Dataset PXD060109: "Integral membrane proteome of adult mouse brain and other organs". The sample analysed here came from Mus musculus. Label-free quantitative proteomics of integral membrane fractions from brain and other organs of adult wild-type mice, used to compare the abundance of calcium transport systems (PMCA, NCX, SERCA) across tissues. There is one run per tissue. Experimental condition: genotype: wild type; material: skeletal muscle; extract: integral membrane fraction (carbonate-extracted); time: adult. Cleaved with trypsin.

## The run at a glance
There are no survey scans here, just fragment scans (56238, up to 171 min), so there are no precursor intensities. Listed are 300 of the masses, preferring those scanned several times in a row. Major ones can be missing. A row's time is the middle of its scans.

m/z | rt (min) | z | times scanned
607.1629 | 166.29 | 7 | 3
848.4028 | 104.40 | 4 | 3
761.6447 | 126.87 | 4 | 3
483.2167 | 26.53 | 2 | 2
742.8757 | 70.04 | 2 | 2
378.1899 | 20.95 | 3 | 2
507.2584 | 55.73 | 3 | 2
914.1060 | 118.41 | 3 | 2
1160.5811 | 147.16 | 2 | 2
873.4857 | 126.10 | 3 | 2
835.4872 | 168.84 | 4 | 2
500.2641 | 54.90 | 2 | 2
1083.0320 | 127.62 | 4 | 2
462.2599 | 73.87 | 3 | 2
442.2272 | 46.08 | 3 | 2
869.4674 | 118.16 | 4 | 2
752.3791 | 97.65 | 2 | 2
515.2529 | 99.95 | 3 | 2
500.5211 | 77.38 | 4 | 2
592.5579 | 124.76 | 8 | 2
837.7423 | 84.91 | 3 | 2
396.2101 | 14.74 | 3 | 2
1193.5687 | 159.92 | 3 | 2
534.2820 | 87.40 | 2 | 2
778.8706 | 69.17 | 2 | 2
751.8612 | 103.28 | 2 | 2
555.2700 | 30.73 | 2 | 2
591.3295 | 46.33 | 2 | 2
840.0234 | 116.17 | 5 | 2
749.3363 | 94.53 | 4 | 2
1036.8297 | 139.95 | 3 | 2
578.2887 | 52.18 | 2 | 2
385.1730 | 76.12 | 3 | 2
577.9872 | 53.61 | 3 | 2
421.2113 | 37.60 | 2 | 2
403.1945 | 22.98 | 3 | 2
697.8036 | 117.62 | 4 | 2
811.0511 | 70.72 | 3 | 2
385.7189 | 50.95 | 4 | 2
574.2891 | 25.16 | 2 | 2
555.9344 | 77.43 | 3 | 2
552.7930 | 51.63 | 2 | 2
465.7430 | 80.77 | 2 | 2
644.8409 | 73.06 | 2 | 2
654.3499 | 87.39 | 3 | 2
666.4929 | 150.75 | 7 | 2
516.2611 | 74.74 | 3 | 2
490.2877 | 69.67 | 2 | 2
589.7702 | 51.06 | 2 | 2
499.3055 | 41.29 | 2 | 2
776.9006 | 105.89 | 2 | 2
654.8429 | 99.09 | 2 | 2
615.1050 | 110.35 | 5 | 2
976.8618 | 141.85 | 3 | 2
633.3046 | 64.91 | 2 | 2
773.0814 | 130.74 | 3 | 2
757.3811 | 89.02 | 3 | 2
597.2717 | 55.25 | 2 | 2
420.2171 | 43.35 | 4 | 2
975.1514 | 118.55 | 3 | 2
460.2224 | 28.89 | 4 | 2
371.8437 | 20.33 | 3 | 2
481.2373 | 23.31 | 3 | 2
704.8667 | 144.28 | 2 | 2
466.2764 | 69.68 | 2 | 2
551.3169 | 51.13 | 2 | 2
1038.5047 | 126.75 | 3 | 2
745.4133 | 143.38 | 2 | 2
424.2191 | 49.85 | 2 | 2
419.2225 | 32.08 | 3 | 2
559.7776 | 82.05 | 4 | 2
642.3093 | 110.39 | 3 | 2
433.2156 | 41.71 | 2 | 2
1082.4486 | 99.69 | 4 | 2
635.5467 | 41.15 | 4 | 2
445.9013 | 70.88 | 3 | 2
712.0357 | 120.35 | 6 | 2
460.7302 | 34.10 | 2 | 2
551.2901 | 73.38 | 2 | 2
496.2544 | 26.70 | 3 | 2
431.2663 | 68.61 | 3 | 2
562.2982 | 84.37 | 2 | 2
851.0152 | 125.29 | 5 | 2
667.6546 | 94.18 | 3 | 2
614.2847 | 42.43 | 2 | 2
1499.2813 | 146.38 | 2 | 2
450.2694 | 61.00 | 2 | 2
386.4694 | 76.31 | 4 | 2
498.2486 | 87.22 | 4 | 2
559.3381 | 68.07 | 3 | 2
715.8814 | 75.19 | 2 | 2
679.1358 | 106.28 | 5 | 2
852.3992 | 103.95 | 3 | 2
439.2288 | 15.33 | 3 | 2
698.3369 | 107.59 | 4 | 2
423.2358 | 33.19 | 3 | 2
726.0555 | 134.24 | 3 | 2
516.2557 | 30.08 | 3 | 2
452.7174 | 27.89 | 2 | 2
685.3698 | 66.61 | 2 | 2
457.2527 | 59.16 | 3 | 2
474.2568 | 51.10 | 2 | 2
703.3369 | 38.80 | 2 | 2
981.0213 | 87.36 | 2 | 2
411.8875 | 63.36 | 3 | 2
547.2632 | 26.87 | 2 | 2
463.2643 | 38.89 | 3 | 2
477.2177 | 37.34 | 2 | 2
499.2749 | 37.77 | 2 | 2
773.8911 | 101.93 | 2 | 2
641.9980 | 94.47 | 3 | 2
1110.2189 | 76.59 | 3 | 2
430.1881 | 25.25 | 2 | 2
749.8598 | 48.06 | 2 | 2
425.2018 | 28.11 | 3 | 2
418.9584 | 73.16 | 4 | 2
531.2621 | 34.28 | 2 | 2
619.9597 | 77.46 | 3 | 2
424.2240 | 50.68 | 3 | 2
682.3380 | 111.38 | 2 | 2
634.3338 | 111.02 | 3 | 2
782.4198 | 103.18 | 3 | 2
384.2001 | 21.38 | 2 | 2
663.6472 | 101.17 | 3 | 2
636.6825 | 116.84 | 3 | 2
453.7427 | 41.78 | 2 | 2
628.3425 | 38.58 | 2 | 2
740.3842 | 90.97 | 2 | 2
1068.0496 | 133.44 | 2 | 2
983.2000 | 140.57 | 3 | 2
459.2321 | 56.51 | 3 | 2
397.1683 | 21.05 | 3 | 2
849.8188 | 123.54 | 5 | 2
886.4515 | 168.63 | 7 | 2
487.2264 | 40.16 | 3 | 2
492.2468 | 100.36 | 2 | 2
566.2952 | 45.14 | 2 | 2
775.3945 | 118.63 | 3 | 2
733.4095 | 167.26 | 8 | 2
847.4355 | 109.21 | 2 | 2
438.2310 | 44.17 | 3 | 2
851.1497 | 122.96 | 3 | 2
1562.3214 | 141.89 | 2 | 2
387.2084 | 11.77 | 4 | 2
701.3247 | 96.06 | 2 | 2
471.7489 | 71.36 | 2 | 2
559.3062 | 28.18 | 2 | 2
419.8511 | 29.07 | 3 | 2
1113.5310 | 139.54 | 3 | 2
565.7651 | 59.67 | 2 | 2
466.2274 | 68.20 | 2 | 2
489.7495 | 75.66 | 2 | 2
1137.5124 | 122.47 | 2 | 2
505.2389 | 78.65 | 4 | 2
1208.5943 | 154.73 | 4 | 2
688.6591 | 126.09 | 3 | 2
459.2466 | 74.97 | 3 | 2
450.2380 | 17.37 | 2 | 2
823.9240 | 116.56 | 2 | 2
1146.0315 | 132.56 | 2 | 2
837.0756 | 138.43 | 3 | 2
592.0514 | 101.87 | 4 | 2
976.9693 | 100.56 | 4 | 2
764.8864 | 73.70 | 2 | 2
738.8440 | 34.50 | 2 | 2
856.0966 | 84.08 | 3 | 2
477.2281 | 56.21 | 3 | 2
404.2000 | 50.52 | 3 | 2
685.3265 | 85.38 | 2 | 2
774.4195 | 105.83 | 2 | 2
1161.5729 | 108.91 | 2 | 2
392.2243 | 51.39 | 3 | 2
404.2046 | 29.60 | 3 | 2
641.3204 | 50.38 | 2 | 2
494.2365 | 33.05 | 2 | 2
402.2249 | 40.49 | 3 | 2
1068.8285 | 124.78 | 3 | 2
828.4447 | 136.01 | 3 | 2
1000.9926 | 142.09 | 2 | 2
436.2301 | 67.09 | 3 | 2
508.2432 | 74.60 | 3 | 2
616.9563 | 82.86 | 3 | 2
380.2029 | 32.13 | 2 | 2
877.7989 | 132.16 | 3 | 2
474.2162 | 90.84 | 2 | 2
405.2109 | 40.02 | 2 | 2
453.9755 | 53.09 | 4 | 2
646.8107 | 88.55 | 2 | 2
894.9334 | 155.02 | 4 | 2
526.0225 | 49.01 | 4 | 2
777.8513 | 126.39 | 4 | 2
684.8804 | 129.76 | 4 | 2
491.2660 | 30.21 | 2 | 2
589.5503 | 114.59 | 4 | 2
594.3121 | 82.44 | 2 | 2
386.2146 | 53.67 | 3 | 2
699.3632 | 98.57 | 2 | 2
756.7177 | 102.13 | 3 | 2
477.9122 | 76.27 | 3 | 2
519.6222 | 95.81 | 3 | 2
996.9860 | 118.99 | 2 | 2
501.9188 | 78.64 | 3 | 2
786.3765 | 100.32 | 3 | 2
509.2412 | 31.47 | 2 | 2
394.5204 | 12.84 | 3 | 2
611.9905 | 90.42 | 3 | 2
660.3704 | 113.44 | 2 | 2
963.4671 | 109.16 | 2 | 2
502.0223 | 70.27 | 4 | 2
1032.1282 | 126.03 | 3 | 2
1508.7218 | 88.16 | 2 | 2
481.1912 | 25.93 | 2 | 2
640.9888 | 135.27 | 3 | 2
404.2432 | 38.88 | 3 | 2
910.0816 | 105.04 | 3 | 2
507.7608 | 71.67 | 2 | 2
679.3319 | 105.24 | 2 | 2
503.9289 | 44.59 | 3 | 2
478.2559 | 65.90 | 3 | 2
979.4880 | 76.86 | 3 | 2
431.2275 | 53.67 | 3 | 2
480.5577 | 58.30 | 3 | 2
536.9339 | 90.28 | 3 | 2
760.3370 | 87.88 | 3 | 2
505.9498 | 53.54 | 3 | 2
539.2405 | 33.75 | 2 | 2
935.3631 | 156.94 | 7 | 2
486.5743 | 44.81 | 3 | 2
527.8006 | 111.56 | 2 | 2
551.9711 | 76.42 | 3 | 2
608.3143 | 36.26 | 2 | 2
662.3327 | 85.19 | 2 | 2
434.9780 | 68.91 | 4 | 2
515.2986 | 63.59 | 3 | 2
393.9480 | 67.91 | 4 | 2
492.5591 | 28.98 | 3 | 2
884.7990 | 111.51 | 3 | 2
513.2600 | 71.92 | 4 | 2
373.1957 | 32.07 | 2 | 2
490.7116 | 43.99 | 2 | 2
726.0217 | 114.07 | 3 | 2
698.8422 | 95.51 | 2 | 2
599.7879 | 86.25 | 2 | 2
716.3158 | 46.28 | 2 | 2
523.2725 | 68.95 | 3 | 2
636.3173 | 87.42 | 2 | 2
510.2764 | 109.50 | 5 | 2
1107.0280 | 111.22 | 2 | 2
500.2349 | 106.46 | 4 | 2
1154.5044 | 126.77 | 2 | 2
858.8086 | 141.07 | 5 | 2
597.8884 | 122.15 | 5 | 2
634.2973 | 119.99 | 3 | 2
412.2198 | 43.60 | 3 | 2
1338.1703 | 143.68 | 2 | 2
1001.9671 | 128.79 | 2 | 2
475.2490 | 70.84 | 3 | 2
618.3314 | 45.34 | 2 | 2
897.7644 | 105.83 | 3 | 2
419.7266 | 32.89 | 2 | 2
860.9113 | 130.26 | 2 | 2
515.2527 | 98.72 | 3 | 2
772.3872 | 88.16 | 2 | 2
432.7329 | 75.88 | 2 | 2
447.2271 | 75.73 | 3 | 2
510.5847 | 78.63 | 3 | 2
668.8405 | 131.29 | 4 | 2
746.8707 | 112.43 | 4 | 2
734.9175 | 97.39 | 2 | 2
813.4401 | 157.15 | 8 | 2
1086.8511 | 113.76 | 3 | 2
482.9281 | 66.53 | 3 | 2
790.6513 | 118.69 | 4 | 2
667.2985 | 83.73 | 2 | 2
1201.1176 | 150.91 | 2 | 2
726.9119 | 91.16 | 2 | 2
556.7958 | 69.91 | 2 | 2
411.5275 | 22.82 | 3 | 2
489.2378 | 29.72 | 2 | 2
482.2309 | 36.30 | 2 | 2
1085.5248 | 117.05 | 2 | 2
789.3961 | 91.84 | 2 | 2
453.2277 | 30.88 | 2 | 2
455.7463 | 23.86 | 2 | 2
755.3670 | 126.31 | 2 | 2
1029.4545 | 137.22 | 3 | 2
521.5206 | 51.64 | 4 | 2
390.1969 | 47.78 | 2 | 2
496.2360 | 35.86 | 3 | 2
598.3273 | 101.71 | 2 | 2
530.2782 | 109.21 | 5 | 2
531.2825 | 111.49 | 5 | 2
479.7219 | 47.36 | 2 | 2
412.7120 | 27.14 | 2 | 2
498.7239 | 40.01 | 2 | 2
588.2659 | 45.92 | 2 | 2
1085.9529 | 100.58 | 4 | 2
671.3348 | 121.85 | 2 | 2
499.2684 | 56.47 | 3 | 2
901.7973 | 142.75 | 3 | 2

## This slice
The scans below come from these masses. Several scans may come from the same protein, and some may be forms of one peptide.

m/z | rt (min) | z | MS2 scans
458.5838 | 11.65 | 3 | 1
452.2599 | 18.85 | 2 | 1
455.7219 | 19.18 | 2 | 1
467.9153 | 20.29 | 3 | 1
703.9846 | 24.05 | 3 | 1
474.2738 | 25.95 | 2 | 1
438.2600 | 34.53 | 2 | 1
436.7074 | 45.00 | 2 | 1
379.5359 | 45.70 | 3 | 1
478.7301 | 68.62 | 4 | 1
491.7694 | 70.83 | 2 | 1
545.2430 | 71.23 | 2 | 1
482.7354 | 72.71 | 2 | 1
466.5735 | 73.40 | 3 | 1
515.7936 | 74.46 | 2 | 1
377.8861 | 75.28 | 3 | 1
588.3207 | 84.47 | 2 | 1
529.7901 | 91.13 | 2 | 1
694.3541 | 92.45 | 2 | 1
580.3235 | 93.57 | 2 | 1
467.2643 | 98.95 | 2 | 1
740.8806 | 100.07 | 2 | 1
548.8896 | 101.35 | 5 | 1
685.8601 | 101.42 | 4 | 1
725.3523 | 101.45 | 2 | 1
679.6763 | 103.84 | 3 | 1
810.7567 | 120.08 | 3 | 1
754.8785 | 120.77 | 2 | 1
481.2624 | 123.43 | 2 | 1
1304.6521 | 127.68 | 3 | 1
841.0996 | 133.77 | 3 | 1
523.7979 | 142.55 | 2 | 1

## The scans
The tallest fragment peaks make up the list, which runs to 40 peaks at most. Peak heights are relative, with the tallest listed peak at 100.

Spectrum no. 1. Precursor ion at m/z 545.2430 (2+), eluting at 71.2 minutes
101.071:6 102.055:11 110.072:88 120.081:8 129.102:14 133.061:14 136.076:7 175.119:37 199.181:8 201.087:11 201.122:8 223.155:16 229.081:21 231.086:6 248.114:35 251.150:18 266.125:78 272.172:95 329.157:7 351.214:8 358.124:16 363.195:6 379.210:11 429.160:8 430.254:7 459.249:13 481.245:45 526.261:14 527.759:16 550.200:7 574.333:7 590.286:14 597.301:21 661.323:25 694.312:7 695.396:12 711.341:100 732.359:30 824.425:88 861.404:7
Match: [+27.9949]-EAEAAMFHR
Probability correct: 0.85
Other possibilities: none
Source protein: a variant or close relative of Pyruvate kinase PKM (Pkm, P52480)
Fragment matches:
102.055  immonium E
110.072  immonium H
120.081  immonium F
175.119  y1
201.087  a2
229.081  b2
358.124  b3
429.160  b4
459.249  y3
590.286  y4
661.323  y5
732.359  y6
861.404  y7

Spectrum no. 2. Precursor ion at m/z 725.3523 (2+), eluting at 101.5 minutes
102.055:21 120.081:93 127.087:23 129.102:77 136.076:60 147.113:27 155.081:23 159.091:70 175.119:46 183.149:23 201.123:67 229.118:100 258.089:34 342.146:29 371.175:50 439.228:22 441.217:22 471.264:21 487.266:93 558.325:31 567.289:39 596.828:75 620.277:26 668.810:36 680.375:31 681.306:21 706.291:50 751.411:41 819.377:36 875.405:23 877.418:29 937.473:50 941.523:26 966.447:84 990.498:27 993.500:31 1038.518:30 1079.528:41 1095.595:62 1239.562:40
Match: LPC[+57.0215]IFIC[+71.0371]ENNR
Probability correct: 0.70
Other possibilities: none
Source protein: Pyruvate dehydrogenase E1 component subunit alpha, somatic form, mitochondrial (Pdha1, P35486), if the peptide is right
Fragment matches:
102.055  immonium E
120.081  immonium F
175.119  y1
183.149  a2
371.175  b3
668.810  y10++
706.291  y5
819.377  y6
966.447  y7
1079.528  y8
1239.562  y9

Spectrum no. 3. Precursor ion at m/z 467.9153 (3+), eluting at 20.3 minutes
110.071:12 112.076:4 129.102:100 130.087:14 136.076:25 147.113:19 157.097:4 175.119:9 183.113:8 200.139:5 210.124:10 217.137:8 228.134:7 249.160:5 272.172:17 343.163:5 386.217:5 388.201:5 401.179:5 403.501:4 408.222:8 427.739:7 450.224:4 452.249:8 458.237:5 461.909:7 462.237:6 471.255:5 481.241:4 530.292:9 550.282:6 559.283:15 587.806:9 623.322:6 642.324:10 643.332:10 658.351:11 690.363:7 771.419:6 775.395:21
Match: [+27.9949]-KADGVKPQTNSTK
Probability correct: 0.85
Other possibilities: K[+27.9949]ADGVKPQTNSTK - 0.05
Source protein: Calcium/calmodulin-dependent protein kinase type II subunit beta (Camk2b, P28652)
Fragment matches (first sequence):
129.102  a1
130.087  y1-NH3
147.113  y1
157.097  b1
200.139  a2
210.124  b2-H2O
228.134  b2
343.163  b3
388.201  y7++
452.249  y8++
461.909  p-H2O+++
462.237  p-NH3+++
481.241  b5-H2O
530.292  y10++
550.282  y5
587.806  y11++
623.322  y12++
775.395  y7

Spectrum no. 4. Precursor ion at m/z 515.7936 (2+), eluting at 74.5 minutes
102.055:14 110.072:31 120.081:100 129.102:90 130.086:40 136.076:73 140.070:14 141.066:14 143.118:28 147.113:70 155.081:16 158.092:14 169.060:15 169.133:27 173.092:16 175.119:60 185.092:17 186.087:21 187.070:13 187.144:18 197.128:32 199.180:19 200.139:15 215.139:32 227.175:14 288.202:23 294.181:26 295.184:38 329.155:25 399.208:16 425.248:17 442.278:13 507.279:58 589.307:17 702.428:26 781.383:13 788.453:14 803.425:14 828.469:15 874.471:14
Match: RGDFIPGLR
Probability correct: 0.99
Other possibilities: none
Source protein: Pyruvate dehydrogenase E1 component subunit alpha, somatic form, mitochondrial (Pdha1, P35486)
Fragment matches:
120.081  immonium F
158.092  y1-NH3
175.119  y1
288.202  y2
329.155  b3
425.248  y4-NH3
442.278  y4
507.279  p-NH3++
589.307  b5
702.428  y6
874.471  y8

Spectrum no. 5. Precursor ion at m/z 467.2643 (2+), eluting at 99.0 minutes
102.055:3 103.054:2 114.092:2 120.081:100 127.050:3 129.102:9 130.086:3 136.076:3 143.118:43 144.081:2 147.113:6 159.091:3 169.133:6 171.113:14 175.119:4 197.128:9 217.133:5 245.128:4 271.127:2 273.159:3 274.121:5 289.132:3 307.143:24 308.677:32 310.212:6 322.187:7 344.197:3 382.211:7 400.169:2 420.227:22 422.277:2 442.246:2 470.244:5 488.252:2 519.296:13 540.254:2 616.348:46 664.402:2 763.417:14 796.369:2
Match: GIFPVLC[+57.0215]K
Probability correct: 0.99
Other possibilities: none
Source protein: Pyruvate kinase PKM (Pkm, P52480)
Fragment matches:
120.081  immonium F
129.102  y1-H2O
130.086  y1-NH3
143.118  a2
147.113  y1
169.133  internal PV-CO
171.113  b2
197.128  internal PV
217.133  internal FP-CO
245.128  internal FP
274.121  internal LC[+57.0215]
289.132  y2-H2O
307.143  y2
308.677  y5++
310.212  internal PVL
344.197  internal FPV
382.211  y6++
420.227  y3
470.244  internal PVLC[+57.0215]
519.296  y4
616.348  y5
763.417  y6

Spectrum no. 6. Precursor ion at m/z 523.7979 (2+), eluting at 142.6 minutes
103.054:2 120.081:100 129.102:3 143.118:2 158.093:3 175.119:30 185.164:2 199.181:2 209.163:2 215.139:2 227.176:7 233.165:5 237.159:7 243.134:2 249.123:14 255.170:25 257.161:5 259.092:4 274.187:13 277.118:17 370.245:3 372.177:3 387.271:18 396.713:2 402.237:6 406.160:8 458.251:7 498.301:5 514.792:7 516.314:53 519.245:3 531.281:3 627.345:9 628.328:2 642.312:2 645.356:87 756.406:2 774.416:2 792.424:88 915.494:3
Match: [+27.9949]-LLFEELVR
Probability correct: 0.85
Other possibilities: none
Source protein: a variant or close relative of Pyruvate kinase PKM (Pkm, P52480)
Fragment matches:
120.081  immonium F
158.093  y1-NH3
175.119  y1
215.139  internal EL-CO
227.176  a2
237.159  b2-H2O
243.134  internal EL
249.123  internal FE-CO
255.170  b2
257.161  y2-NH3
259.092  internal EE
274.187  y2
277.118  internal FE
370.245  y3-NH3
372.177  internal EEL
387.271  y3
396.713  y6++
402.237  b3
406.160  internal FEE
498.301  y4-H2O
514.792  p-H2O++
516.314  y4
519.245  internal LFEE
531.281  b4
627.345  y5-H2O
628.328  y5-NH3
642.312  b5-H2O
645.356  y5
774.416  y6-H2O
792.424  y6

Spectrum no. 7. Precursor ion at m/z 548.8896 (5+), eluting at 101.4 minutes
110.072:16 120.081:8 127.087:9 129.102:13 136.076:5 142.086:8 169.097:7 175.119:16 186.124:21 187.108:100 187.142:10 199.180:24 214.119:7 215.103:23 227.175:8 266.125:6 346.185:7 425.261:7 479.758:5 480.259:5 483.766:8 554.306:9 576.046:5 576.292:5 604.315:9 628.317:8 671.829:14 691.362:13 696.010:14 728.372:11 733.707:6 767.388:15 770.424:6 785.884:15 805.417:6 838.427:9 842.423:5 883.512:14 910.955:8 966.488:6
Match: DVLLTLHQHLDLSSSDKFHELHR
Probability correct: 0.99
Other possibilities: none
Source protein: Protein kinase C and casein kinase II substrate protein 3 (Pacsin3, Q99JB8)
Fragment matches:
110.072  immonium H
120.081  immonium F
175.119  y1
187.108  a2
199.180  internal LL-CO
215.103  b2
227.175  internal LL
266.125  internal HQ
346.185  y5++
425.261  y3
480.259  internal TLHQ
483.766  y7++
554.306  y4
628.317  y10++
671.829  y11++
691.362  y5
696.010  y17+++
728.372  y12++
733.707  y18+++
767.388  y19+++
785.884  y13++
838.427  y6
842.423  y14++
910.955  y15++

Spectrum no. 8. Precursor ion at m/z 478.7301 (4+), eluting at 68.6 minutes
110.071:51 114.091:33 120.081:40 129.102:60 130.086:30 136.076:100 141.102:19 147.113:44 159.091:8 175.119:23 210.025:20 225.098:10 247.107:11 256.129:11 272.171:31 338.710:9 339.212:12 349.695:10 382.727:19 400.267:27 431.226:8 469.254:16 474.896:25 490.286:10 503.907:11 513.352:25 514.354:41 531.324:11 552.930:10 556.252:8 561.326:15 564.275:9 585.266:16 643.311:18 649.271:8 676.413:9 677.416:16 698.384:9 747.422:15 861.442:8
Match: [+27.9949]-LNFSHGTHEYHAETIK
Probability correct: 0.85
Other possibilities: none
Source protein: Pyruvate kinase PKM (Pkm, P52480)
Fragment matches:
110.071  immonium H
114.091  a1
120.081  immonium F
129.102  y1-H2O
130.086  y1-NH3
136.076  immonium Y
147.113  y1
225.098  internal SH
256.129  b2
349.695  y6++
431.226  y7++
474.896  y12+++
490.286  y4
503.907  y13+++
552.930  y14+++
561.326  y5
564.275  y9++
643.311  y11++
698.384  y6
861.442  y7

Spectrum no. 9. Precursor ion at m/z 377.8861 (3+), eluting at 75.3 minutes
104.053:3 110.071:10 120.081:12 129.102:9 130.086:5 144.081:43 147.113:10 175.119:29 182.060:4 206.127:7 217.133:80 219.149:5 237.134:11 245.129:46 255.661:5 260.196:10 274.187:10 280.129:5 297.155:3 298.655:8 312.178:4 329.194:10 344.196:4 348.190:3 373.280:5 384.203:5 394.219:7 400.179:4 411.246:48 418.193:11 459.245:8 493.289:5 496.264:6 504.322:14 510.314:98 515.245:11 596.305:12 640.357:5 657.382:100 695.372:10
Match: SKSDPIMLLK
Probability correct: 0.90
Other possibilities: none
Source protein: Pyruvate dehydrogenase E1 component subunit alpha, somatic form, mitochondrial (Pdha1, P35486)
Fragment matches:
104.053  immonium M
129.102  y1-H2O
130.086  y1-NH3
147.113  y1
260.196  y2
373.280  y3
400.179  b4-H2O
418.193  b4
504.322  y4
515.245  b5

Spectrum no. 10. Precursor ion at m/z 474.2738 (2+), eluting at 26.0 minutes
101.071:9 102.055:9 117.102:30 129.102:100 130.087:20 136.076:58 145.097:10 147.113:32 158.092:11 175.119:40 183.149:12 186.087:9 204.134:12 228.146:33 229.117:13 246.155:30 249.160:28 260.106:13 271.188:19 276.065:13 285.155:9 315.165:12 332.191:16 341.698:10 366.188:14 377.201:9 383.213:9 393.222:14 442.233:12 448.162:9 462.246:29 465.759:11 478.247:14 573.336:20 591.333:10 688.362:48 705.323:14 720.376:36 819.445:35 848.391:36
Match: KVEITTEK
Probability correct: 0.99
Other possibilities: none
Source protein: GPI-anchor transamidase (Pigk, Q9CXY9)
Fragment matches:
102.055  immonium E
129.102  y1-H2O
130.087  y1-NH3
147.113  y1
377.201  y3
465.759  p-NH3++
478.247  y4
591.333  y5
720.376  y6
819.445  y7

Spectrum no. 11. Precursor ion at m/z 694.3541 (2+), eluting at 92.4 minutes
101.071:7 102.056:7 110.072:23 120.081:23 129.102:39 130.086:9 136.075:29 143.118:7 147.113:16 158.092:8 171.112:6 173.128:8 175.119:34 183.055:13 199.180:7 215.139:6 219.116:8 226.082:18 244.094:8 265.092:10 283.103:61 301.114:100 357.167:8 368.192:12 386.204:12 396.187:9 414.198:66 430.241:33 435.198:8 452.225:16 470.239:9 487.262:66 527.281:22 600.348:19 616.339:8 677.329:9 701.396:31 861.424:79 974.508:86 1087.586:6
Match: [+27.9949]-NTGIIC[+57.0215]TIGPASR
Probability correct: 0.85
Other possibilities: none
Source protein: Pyruvate kinase PKM (Pkm, P52480)
Fragment matches:
143.118  internal GI-CO
158.092  y1-NH3
171.112  internal GI
175.119  y1
215.139  internal TI
226.082  b2-H2O
244.094  b2
283.103  b3-H2O
301.114  b3
386.204  a4
396.187  b4-H2O
414.198  b4
430.241  y4
470.239  y5-NH3
487.262  y5
527.281  b5
600.348  y6
701.396  y7
861.424  y8
974.508  y9
1087.586  y10

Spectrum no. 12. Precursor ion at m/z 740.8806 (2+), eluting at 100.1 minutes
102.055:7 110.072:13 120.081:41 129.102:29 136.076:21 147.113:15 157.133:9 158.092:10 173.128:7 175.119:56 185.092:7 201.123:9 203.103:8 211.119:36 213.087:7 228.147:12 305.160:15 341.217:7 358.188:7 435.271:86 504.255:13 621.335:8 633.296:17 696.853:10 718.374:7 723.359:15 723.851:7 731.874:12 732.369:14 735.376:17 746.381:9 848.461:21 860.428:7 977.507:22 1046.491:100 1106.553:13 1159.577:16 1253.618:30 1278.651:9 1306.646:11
Match: ARFEELNADLFR
Probability correct: 0.99
Other possibilities: none
Source protein: Heat shock cognate 71 kDa protein (Hspa8, P63017) (or a close relative)
Fragment matches:
102.055  immonium E
120.081  immonium F
158.092  y1-NH3
175.119  y1
211.119  b2-NH3
228.147  b2
305.160  y2-NH3
358.188  b3-NH3
435.271  y3
504.255  b4
621.335  y5
633.296  b5
696.853  y11-NH3++
731.874  p-H2O++
732.369  p-NH3++
735.376  y6
746.381  b6
848.461  y7
860.428  b7
977.507  y8
1046.491  b9
1106.553  y9
1159.577  b10
1253.618  y10
1278.651  a11
1306.646  b11

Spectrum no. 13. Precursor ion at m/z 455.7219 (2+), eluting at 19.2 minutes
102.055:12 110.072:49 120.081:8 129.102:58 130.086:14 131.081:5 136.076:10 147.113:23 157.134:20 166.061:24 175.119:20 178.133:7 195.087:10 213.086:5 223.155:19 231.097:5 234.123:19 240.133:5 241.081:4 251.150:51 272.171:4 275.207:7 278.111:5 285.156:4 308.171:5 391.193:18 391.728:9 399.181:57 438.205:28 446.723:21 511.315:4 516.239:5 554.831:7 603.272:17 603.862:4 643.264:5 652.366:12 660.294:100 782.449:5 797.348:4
Match: LHGPDSER
Probability correct: 0.99
Other possibilities: none
Source protein: Protein kinase C and casein kinase II substrate protein 3 (Pacsin3, Q99JB8)
Fragment matches:
102.055  immonium E
110.072  immonium H
175.119  y1
195.087  internal HG
213.086  internal PD
223.155  a2
251.150  b2
308.171  b3
391.193  y3
399.181  y7++
603.272  y5
643.264  y6-NH3
660.294  y6
797.348  y7

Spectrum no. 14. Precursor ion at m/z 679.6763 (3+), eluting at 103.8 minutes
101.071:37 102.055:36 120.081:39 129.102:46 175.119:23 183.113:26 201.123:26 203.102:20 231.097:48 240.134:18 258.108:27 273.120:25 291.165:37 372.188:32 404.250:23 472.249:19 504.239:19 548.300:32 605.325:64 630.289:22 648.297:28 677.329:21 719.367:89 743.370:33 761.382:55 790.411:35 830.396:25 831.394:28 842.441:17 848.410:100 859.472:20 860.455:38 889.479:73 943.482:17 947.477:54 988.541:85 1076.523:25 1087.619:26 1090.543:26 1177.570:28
Match: EKGADFLVTEVENGGSLGSK
Probability correct: 0.99
Other possibilities: none
Source protein: Pyruvate kinase PKM (Pkm, P52480)
Fragment matches:
102.055  a1
120.081  immonium F
129.102  y1-H2O
183.113  internal VT-H2O
201.123  internal VT
203.102  internal TE-CO
231.097  internal TE
240.134  b2-H2O
291.165  y3
372.188  b7-H2O++
404.250  y4
472.249  b9-H2O++
548.300  y6
605.325  y7
630.289  b6-H2O
648.297  b6
719.367  y8
743.370  b7-H2O
761.382  b7
830.396  y9-H2O
842.441  b8-H2O
848.410  y9
860.455  b8
943.482  b9-H2O
947.477  y10
1076.523  y11
1090.543  b10
1177.570  y12
Probable co-eluting peptide: GSQVVVIEMELR (2+, m/z 680.37): y1 175.119, b3 273.120, y5 677.329, y6 790.411, y7 889.479, y9 1087.619

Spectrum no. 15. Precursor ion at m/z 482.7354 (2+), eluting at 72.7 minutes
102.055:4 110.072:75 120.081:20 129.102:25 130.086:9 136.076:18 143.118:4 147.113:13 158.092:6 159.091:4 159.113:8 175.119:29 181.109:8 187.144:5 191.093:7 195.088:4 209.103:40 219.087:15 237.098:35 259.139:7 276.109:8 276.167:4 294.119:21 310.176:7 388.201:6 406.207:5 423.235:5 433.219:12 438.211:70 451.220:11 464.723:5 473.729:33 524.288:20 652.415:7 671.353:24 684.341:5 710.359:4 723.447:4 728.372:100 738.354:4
Match: [+27.9949]-AHGFTFTR
Probability correct: 0.90
Other possibilities: none
Source protein: Pyruvate dehydrogenase E1 component subunit alpha, somatic form, mitochondrial (Pdha1, P35486)
Fragment matches:
110.072  immonium H
120.081  immonium F
158.092  y1-NH3
175.119  y1
195.088  internal HG
209.103  a2
219.087  b2-H2O
237.098  b2
259.139  y2-NH3
276.109  b3-H2O
276.167  y2
294.119  b3
406.207  y3-NH3
423.235  y3
433.219  y7++
473.729  p-H2O++
524.288  y4
671.353  y5
710.359  y6-H2O
728.372  y6

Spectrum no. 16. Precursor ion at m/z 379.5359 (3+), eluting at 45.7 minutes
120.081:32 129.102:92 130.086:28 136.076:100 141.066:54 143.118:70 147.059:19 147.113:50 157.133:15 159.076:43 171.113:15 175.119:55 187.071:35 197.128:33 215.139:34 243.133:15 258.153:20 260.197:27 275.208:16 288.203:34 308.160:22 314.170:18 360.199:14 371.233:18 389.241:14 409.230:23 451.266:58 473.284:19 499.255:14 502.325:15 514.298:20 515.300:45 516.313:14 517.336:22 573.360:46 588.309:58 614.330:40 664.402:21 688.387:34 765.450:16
Match: ANDATFEIKK
Probability correct: 0.90
Other possibilities: none
Source protein: Pyruvate dehydrogenase E1 component subunit alpha, somatic form, mitochondrial (Pdha1, P35486)
Fragment matches:
120.081  immonium F
129.102  y1-H2O
130.086  y1-NH3
147.113  y1
275.208  y2
517.336  y4
664.402  y5
765.450  y6

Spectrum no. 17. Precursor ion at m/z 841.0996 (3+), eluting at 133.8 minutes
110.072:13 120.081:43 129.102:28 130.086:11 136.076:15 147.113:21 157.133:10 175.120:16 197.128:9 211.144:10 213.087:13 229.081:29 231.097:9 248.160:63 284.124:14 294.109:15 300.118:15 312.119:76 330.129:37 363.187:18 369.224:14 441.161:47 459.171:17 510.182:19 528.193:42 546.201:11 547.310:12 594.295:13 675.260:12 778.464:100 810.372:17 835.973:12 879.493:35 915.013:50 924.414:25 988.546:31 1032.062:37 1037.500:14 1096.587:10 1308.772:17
Match: [+27.9949]-EATESFASDPILYRPVAVALDTK
Probability correct: 0.90
Other possibilities: none
Source protein: Pyruvate kinase PKM (Pkm, P52480)
Fragment matches:
120.081  immonium F
129.102  y1-H2O
130.086  y1-NH3
136.076  immonium Y
147.113  y1
197.128  internal PV
211.144  internal PI
213.087  internal DP
229.081  b2
231.097  internal TE
248.160  y2
300.118  internal SDP
312.119  b3-H2O
330.129  b3
363.187  y3
441.161  b4-H2O
459.171  b4
528.193  b5-H2O
546.201  b5
547.310  y5
675.260  b6-H2O
778.464  y14++
835.973  y15++
879.493  y16++
915.013  y17++
988.546  y18++
1032.062  y19++
1096.587  y20++

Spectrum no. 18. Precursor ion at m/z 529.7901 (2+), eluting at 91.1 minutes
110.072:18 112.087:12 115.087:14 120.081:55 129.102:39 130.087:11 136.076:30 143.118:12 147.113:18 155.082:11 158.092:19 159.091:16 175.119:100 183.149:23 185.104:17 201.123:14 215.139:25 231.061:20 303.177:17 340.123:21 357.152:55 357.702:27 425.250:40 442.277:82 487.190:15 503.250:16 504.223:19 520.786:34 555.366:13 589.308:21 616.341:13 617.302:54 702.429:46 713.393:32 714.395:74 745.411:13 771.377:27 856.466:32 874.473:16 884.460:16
Against scan 4, the neutral mass is about 27.99 Da heavier. Shared peaks include scan 4's y1, y4, y6 and y8. Moved by the same mass: that scan's b3 to 357.152, b5 to 617.302.
Match: [+27.9949]-RGDFIPGLR
Probability correct: 0.90
Other possibilities: none
Source protein: Pyruvate dehydrogenase E1 component subunit alpha, somatic form, mitochondrial (Pdha1, P35486)
Fragment matches:
112.087  immonium R-NH3
120.081  immonium F
155.082  internal PG
158.092  y1-NH3
175.119  y1
185.104  b1
340.123  b3-NH3
357.152  b3
425.250  y4-NH3
442.277  y4
487.190  b4-NH3
504.223  b4
520.786  p-H2O++
555.366  y5
589.308  a5
617.302  b5
702.429  y6
771.377  b7
856.466  y8-H2O
874.473  y8
884.460  b8

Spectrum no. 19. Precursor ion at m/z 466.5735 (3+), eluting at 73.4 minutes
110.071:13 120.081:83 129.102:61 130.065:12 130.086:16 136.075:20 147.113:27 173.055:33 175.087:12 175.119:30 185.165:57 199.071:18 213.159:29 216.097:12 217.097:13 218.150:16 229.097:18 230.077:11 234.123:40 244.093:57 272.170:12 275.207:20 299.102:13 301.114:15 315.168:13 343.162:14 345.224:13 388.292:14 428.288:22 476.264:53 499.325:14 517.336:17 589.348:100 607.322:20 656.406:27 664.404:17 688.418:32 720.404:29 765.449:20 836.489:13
Against scan 16, this peptide measures about 261.11 Da heavier. Recurring here: scan 16's y1, y2, y4, y5 and y6.
Match: NFANDATFEIKK
Probability correct: 0.99
Other possibilities: none
Source protein: Pyruvate dehydrogenase E1 component subunit alpha, somatic form, mitochondrial (Pdha1, P35486)
Fragment matches:
120.081  immonium F
129.102  y1-H2O
130.086  y1-NH3
147.113  y1
234.123  a2
275.207  y2
301.114  internal AND
388.292  y3
476.264  y8++
499.325  y4-H2O
517.336  y4
664.404  y5
765.449  y6
836.489  y7

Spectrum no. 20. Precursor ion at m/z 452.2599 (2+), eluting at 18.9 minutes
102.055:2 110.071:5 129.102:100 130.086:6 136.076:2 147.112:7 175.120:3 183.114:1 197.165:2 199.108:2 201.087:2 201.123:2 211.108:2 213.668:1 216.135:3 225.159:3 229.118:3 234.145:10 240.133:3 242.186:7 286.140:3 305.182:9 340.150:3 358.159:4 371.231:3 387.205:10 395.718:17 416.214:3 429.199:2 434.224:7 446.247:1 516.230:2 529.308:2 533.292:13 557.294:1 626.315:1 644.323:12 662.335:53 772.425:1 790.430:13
Match: LKEVEASK
Probability correct: 0.99
Other possibilities: none
Source protein: Protein kinase C and casein kinase II substrate protein 3 (Pacsin3, Q99JB8)
Fragment matches:
102.055  immonium E
129.102  y1-H2O
130.086  y1-NH3
147.112  y1
201.087  internal EA
201.123  internal EV-CO
211.108  internal EV-H2O
216.135  y2-H2O
225.159  b2-NH3
229.118  internal EV
234.145  y2
242.186  b2
305.182  y3
340.150  internal EVE-H2O
358.159  internal EVE
371.231  b3
387.205  y7-NH3++
395.718  y7++
416.214  y4-H2O
429.199  internal EVEA
434.224  y4
533.292  y5
644.323  y6-H2O
662.335  y6
772.425  y7-H2O
790.430  y7

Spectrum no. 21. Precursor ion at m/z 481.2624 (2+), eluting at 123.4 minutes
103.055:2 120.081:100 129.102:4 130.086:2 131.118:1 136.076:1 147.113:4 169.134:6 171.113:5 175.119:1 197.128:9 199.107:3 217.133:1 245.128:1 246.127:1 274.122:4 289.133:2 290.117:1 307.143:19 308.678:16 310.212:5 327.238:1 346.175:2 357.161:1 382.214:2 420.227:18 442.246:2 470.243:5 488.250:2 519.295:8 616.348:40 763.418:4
Compared with scan 5, the neutral mass is about 28.00 Da heavier. Recurring here: that scan's y1, y2, y3, y4, y5, y5++, y6 and y6++. Moved by the same mass: that scan's b2 to 199.107.
Match: [+27.9949]-GIFPVLC[+57.0215]K
Probability correct: 0.90
Other possibilities: none
Source protein: Pyruvate kinase PKM (Pkm, P52480)
Fragment matches:
120.081  immonium F
129.102  y1-H2O
130.086  y1-NH3
147.113  y1
169.134  internal PV-CO
171.113  a2
197.128  internal PV
199.107  b2
217.133  internal FP-CO
245.128  internal FP
246.127  internal LC[+57.0215]-CO
274.122  internal LC[+57.0215]
289.133  y2-H2O
290.117  y2-NH3
307.143  y2
308.678  y5++
310.212  internal PVL
346.175  b3
382.214  y6++
420.227  y3
470.243  internal PVLC[+57.0215]
519.295  y4
616.348  y5
763.418  y6

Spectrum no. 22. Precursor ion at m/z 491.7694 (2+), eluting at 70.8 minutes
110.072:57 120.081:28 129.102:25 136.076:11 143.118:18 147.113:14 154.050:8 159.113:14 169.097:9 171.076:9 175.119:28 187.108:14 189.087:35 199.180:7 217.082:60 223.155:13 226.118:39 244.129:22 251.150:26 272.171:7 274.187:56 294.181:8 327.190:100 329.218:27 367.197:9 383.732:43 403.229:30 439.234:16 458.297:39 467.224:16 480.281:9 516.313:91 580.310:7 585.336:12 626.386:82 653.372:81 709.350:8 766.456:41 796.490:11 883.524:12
Match: SELHLEVR
Probability correct: 0.99
Other possibilities: none
Source protein: Protein kinase C and casein kinase II substrate protein 3 (Pacsin3, Q99JB8)
Fragment matches:
110.072  immonium H
175.119  y1
189.087  a2
217.082  b2
223.155  internal LH-CO
251.150  internal LH
274.187  y2
327.190  y5++
383.732  y6++
403.229  y3
467.224  b4
516.313  y4
580.310  b5
653.372  y5
709.350  b6
766.456  y6

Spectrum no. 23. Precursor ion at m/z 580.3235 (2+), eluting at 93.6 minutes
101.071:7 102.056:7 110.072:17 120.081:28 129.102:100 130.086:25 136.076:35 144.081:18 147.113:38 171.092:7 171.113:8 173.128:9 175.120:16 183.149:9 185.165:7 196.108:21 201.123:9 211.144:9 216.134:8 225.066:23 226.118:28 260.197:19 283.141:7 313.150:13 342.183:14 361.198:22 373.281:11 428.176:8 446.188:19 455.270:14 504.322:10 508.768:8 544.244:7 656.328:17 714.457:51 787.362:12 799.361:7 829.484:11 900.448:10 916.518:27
Against scan 9, the neutral mass is about 28.00 Da heavier. Shared peaks include scan 9's y1, y2, y3 and y4. Shifted by that mass: scan 9's b4 to 446.188.
Match: [+27.9949]-SKSDPIMLLK
Probability correct: 0.90
Other possibilities: none
Source protein: Pyruvate dehydrogenase E1 component subunit alpha, somatic form, mitochondrial (Pdha1, P35486)
Fragment matches:
129.102  y1-H2O
130.086  y1-NH3
147.113  y1
183.149  internal PI-CO
211.144  internal PI
216.134  a2
226.118  b2-H2O
260.197  y2
313.150  b3-H2O
342.183  internal PIM
373.281  y3
428.176  b4-H2O
446.188  b4
455.270  internal PIML
504.322  y4
656.328  b6
714.457  y6
787.362  b7
829.484  y7
900.448  b8
916.518  y8

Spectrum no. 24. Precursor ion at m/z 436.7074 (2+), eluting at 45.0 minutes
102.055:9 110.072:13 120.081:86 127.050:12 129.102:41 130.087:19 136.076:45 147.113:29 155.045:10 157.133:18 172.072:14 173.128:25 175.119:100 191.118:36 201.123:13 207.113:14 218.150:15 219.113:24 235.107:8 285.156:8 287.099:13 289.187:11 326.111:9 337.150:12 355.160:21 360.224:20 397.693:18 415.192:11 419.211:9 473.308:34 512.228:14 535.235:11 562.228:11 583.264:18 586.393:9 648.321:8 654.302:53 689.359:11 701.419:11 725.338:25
Match: FAAAYC[+71.0371]R
Probability correct: 0.75
Other possibilities: none
Source protein: Pyruvate dehydrogenase E1 component subunit alpha, somatic form, mitochondrial (Pdha1, P35486), if the peptide is right
Fragment matches:
120.081  immonium F
136.076  immonium Y
175.119  y1
191.118  a2
207.113  internal AY-CO
219.113  b2
235.107  internal AY
512.228  y3
583.264  y4
654.302  y5
725.338  y6

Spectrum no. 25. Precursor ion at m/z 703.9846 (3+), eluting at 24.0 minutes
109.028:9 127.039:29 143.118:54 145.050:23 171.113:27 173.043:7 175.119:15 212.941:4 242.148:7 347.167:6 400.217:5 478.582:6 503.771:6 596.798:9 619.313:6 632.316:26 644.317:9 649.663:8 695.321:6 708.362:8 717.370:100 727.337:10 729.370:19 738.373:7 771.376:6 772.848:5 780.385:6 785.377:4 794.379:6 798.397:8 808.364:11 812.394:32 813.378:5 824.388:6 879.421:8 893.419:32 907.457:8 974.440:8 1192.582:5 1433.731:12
Match: unknown

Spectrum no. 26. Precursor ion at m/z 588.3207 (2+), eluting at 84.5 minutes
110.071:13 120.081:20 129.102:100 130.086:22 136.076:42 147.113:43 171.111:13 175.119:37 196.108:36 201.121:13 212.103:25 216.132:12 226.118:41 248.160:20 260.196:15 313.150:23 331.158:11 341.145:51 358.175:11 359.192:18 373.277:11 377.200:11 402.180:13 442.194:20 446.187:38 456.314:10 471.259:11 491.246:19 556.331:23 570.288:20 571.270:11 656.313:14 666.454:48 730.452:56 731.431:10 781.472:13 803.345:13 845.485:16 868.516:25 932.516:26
Compared with scan 23, this peptide measures about 15.99 Da heavier. Recurring here: scan 23's b4, b6, y1, y2 and y3. Moved by the same mass: that scan's b7 to 803.345, y6 to 730.452, y7 to 845.485, y8 to 932.516.
Match: [+27.9949]-SKSDPIM[+15.9949]LLK
Probability correct: 0.85
Other possibilities: none
Source protein: Pyruvate dehydrogenase E1 component subunit alpha, somatic form, mitochondrial (Pdha1, P35486)
Fragment matches:
129.102  y1-H2O
130.086  y1-NH3
147.113  y1
216.132  a2
226.118  b2-H2O
260.196  y2
313.150  b3-H2O
331.158  b3
358.175  internal PIM[+15.9949]
373.277  y3
402.180  b7++
446.187  b4
456.314  y4-CH4SO
471.259  internal PIM[+15.9949]L
656.313  b6
666.454  y6-CH4SO
730.452  y6
803.345  b7
845.485  y7
868.516  y8-CH4SO
932.516  y8

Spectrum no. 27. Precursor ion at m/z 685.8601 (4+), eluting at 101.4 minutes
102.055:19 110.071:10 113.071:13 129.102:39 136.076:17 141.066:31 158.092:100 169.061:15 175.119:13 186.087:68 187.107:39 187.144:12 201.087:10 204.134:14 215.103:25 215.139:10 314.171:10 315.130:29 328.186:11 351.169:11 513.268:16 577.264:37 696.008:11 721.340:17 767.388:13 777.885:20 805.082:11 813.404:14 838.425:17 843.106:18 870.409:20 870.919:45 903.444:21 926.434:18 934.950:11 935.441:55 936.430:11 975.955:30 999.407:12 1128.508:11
Same neutral mass as scan 7, at another charge and at about the same time. The peaks in common include scan 7's b2, y1, y6, y17+++ and y19+++.
Match: DVLLTLHQHLDLSSSDKFHELHR
Probability correct: 0.90
Other possibilities: none
Source protein: Protein kinase C and casein kinase II substrate protein 3 (Pacsin3, Q99JB8)
Fragment matches:
102.055  immonium E
110.071  immonium H
158.092  y1-NH3
175.119  y1
187.107  a2
215.103  b2
328.186  b3
696.008  y17+++
767.388  y19+++
805.082  y20+++
838.425  y6

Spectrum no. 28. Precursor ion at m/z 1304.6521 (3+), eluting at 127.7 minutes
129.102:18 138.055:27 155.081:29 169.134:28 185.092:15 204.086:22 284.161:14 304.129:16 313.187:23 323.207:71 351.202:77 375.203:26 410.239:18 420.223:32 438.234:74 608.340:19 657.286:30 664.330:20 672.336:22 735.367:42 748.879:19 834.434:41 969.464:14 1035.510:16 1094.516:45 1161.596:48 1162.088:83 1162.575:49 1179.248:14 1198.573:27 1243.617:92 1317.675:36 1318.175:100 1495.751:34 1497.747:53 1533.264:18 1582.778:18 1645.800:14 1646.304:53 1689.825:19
Match: [+42.0106]-AAPGPVSPEAPFDPSKPPVIEGFSPTVYSNPEGFKEK
Probability correct: 0.85
Other possibilities: [+42.0106]-AAPGVPSPEAPFDPSKPPVIEGFSPTVYSNPEGFKEK - 0.05
Source protein: HIG1 domain family member 2A (Higd2a, Q9CQJ1)
Fragment matches (first sequence):
129.102  y1-H2O
185.092  b2
608.340  y5
834.434  y7
1035.510  y9
1161.596  y21++
1162.088  y21++ 13C
1198.573  y10
1317.675  y24++
1318.175  y24++ 13C
1495.751  y13
1582.778  y14

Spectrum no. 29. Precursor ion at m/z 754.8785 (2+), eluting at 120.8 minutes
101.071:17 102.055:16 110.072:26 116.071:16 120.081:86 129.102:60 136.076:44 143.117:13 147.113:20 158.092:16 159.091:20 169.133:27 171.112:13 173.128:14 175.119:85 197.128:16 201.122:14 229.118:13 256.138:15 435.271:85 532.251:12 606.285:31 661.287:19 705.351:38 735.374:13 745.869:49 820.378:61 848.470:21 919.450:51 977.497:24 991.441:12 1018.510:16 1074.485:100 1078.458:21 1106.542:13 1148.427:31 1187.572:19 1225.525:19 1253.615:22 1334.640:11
Compared with scan 12, this peptide measures about 28.00 Da heavier. The peaks in common include that scan's y1, y3, y6, y7, y8, y9 and y10. Shifted by that mass: that scan's b2 to 256.138, b4 to 532.251, b5 to 661.287, b9 to 1074.485, b10 to 1187.572.
Match: [+27.9949]-ARFEELNADLFR
Probability correct: 0.80
Other possibilities: none
Source protein: Heat shock cognate 71 kDa protein (Hspa8, P63017) (or a close relative), if the peptide is right
Fragment matches:
102.055  immonium E
120.081  immonium F
158.092  y1-NH3
175.119  y1
201.122  internal DL-CO
229.118  internal DL
256.138  b2
435.271  y3
532.251  b4
661.287  b5
705.351  y11++
735.374  y6
745.869  p-H2O++
848.470  y7
977.497  y8
1074.485  b9
1106.542  y9
1187.572  b10
1253.615  y10
1334.640  b11

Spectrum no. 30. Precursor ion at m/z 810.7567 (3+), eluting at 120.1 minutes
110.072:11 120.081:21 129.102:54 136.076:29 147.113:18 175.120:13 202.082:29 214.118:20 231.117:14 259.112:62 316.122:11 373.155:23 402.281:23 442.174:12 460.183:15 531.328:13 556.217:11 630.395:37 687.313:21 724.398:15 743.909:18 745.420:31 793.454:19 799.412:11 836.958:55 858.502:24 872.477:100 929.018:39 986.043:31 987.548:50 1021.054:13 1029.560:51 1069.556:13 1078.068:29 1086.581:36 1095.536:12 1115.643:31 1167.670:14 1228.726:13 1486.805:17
Match: [+27.9949]-MVNSNLASVEELKEIDVEVRK
Probability correct: 0.90
Other possibilities: none
Source protein: Pyruvate dehydrogenase E1 component subunit alpha, somatic form, mitochondrial (Pdha1, P35486)
Fragment matches:
129.102  y1-H2O
147.113  y1
202.082  internal NS
214.118  internal VN
231.117  a2
259.112  b2
373.155  b3
402.281  y3
442.174  b4-H2O
460.183  b4
531.328  y4
556.217  b5-H2O
630.395  y5
687.313  b6
743.909  y12++
745.420  y6
836.958  y14++
858.502  y7
872.477  y15++
929.018  y16++
986.043  y17++
987.548  y8
1021.054  y18-NH3++
1029.560  y18++
1078.068  y19-NH3++
1086.581  y19++
1115.643  y9
1228.726  y10
1486.805  y12

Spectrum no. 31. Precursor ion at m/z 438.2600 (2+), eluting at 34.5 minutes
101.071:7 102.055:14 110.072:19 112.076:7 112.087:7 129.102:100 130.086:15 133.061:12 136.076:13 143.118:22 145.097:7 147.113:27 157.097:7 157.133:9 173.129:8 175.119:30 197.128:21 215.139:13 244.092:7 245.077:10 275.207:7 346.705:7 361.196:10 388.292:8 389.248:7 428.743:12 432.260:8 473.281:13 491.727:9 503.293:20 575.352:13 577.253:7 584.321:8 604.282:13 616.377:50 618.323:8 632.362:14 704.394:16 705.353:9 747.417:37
Match: KMLAAVSR
Probability correct: 0.95
Other possibilities: none
Source protein: Pyruvate dehydrogenase E1 component subunit alpha, somatic form, mitochondrial (Pdha1, P35486)
Fragment matches:
112.087  immonium R-NH3
175.119  y1
432.260  y4
503.293  y5
616.377  y6
747.417  y7

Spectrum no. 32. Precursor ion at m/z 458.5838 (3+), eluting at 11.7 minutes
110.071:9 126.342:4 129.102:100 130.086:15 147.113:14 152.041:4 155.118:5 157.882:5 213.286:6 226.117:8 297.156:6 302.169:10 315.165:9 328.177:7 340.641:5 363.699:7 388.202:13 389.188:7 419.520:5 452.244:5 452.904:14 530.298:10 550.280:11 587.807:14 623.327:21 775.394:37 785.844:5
Against scan 3, the neutral mass is about 27.99 Da lighter. Shared peaks include scan 3's y1, y5, y7, y7++, y8++, y10++, y11++ and y12++. Shifted by that mass: scan 3's b3 to 315.165.
Match: KADGVKPQTNSTK
Probability correct: 0.99
Other possibilities: none
Source protein: Calcium/calmodulin-dependent protein kinase type II subunit beta (Camk2b, P28652)
Fragment matches:
129.102  y1-H2O
130.086  y1-NH3
147.113  y1
226.117  internal PQ
297.156  b3-H2O
315.165  b3
388.202  y7++
452.244  y8++
452.904  p-NH3+++
530.298  y10++
550.280  y5
587.807  y11++
623.327  y12++
775.394  y7

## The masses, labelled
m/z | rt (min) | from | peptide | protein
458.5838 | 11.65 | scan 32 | KADGVKPQTNSTK | Camk2b
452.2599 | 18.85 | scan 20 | LKEVEASK | Pacsin3
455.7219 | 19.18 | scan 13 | LHGPDSER | Pacsin3
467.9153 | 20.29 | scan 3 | [+27.9949]-KADGVKPQTNSTK (site uncertain) | Camk2b
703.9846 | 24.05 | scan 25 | unknown | -
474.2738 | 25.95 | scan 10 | KVEITTEK | Pigk
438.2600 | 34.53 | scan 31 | KMLAAVSR | Pdha1
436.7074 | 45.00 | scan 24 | FAAAYC[+71.0371]R (uncertain) | Pdha1, if the peptide is right
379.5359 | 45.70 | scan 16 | ANDATFEIKK | Pdha1
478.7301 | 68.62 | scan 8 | [+27.9949]-LNFSHGTHEYHAETIK | Pkm
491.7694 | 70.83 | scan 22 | SELHLEVR | Pacsin3
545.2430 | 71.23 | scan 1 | [+27.9949]-EAEAAMFHR | a variant or close relative of Pkm
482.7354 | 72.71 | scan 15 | [+27.9949]-AHGFTFTR | Pdha1
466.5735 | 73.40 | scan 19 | NFANDATFEIKK | Pdha1
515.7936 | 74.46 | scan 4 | RGDFIPGLR | Pdha1
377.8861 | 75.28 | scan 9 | SKSDPIMLLK | Pdha1
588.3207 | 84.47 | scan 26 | [+27.9949]-SKSDPIM[+15.9949]LLK | Pdha1
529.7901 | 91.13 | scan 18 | [+27.9949]-RGDFIPGLR | Pdha1
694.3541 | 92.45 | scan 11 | [+27.9949]-NTGIIC[+57.0215]TIGPASR | Pkm
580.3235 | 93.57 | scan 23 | [+27.9949]-SKSDPIMLLK | Pdha1
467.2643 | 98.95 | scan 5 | GIFPVLC[+57.0215]K | Pkm
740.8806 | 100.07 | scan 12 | ARFEELNADLFR | Hspa8 (or a close relative)
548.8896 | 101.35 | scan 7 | DVLLTLHQHLDLSSSDKFHELHR | Pacsin3
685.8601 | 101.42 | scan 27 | DVLLTLHQHLDLSSSDKFHELHR | Pacsin3
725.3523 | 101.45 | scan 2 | LPC[+57.0215]IFIC[+71.0371]ENNR (uncertain) | Pdha1, if the peptide is right
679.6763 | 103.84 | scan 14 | EKGADFLVTEVENGGSLGSK | Pkm
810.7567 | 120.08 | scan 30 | [+27.9949]-MVNSNLASVEELKEIDVEVRK | Pdha1
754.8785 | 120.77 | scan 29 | [+27.9949]-ARFEELNADLFR (uncertain) | Hspa8 (or a close relative), if the peptide is right
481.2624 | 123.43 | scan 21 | [+27.9949]-GIFPVLC[+57.0215]K | Pkm
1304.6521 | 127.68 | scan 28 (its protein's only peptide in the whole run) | [+42.0106]-AAPGPVSPEAPFDPSKPPVIEGFSPTVYSNPEGFKEK | Higd2a (rests on one peptide)
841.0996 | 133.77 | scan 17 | [+27.9949]-EATESFASDPILYRPVAVALDTK | Pkm
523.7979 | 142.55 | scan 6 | [+27.9949]-LLFEELVR | a variant or close relative of Pkm

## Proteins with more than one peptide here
- Scans 1, 5, 6, 8, 11, 14, 17 and 21: 7 peptides of Pyruvate kinase PKM (Pkm, P52480) or of its close relatives.
- Scans 4, 9, 15, 16, 18, 19, 23, 26, 30 and 31: 7 peptides of Pyruvate dehydrogenase E1 component subunit alpha, somatic form, mitochondrial (Pdha1, P35486). These scans cover residues 3-10, 29-40, 120-127, 245-253, 312-321 and 324-344 of its 390 residues. Scans 2 and 24 may belong here too.
- Scans 7, 13, 20, 22 and 27: 4 peptides of Protein kinase C and casein kinase II substrate protein 3 (Pacsin3, Q99JB8). These scans cover residues 92-99, 102-109, 147-154 and 244-266 of its 424 residues.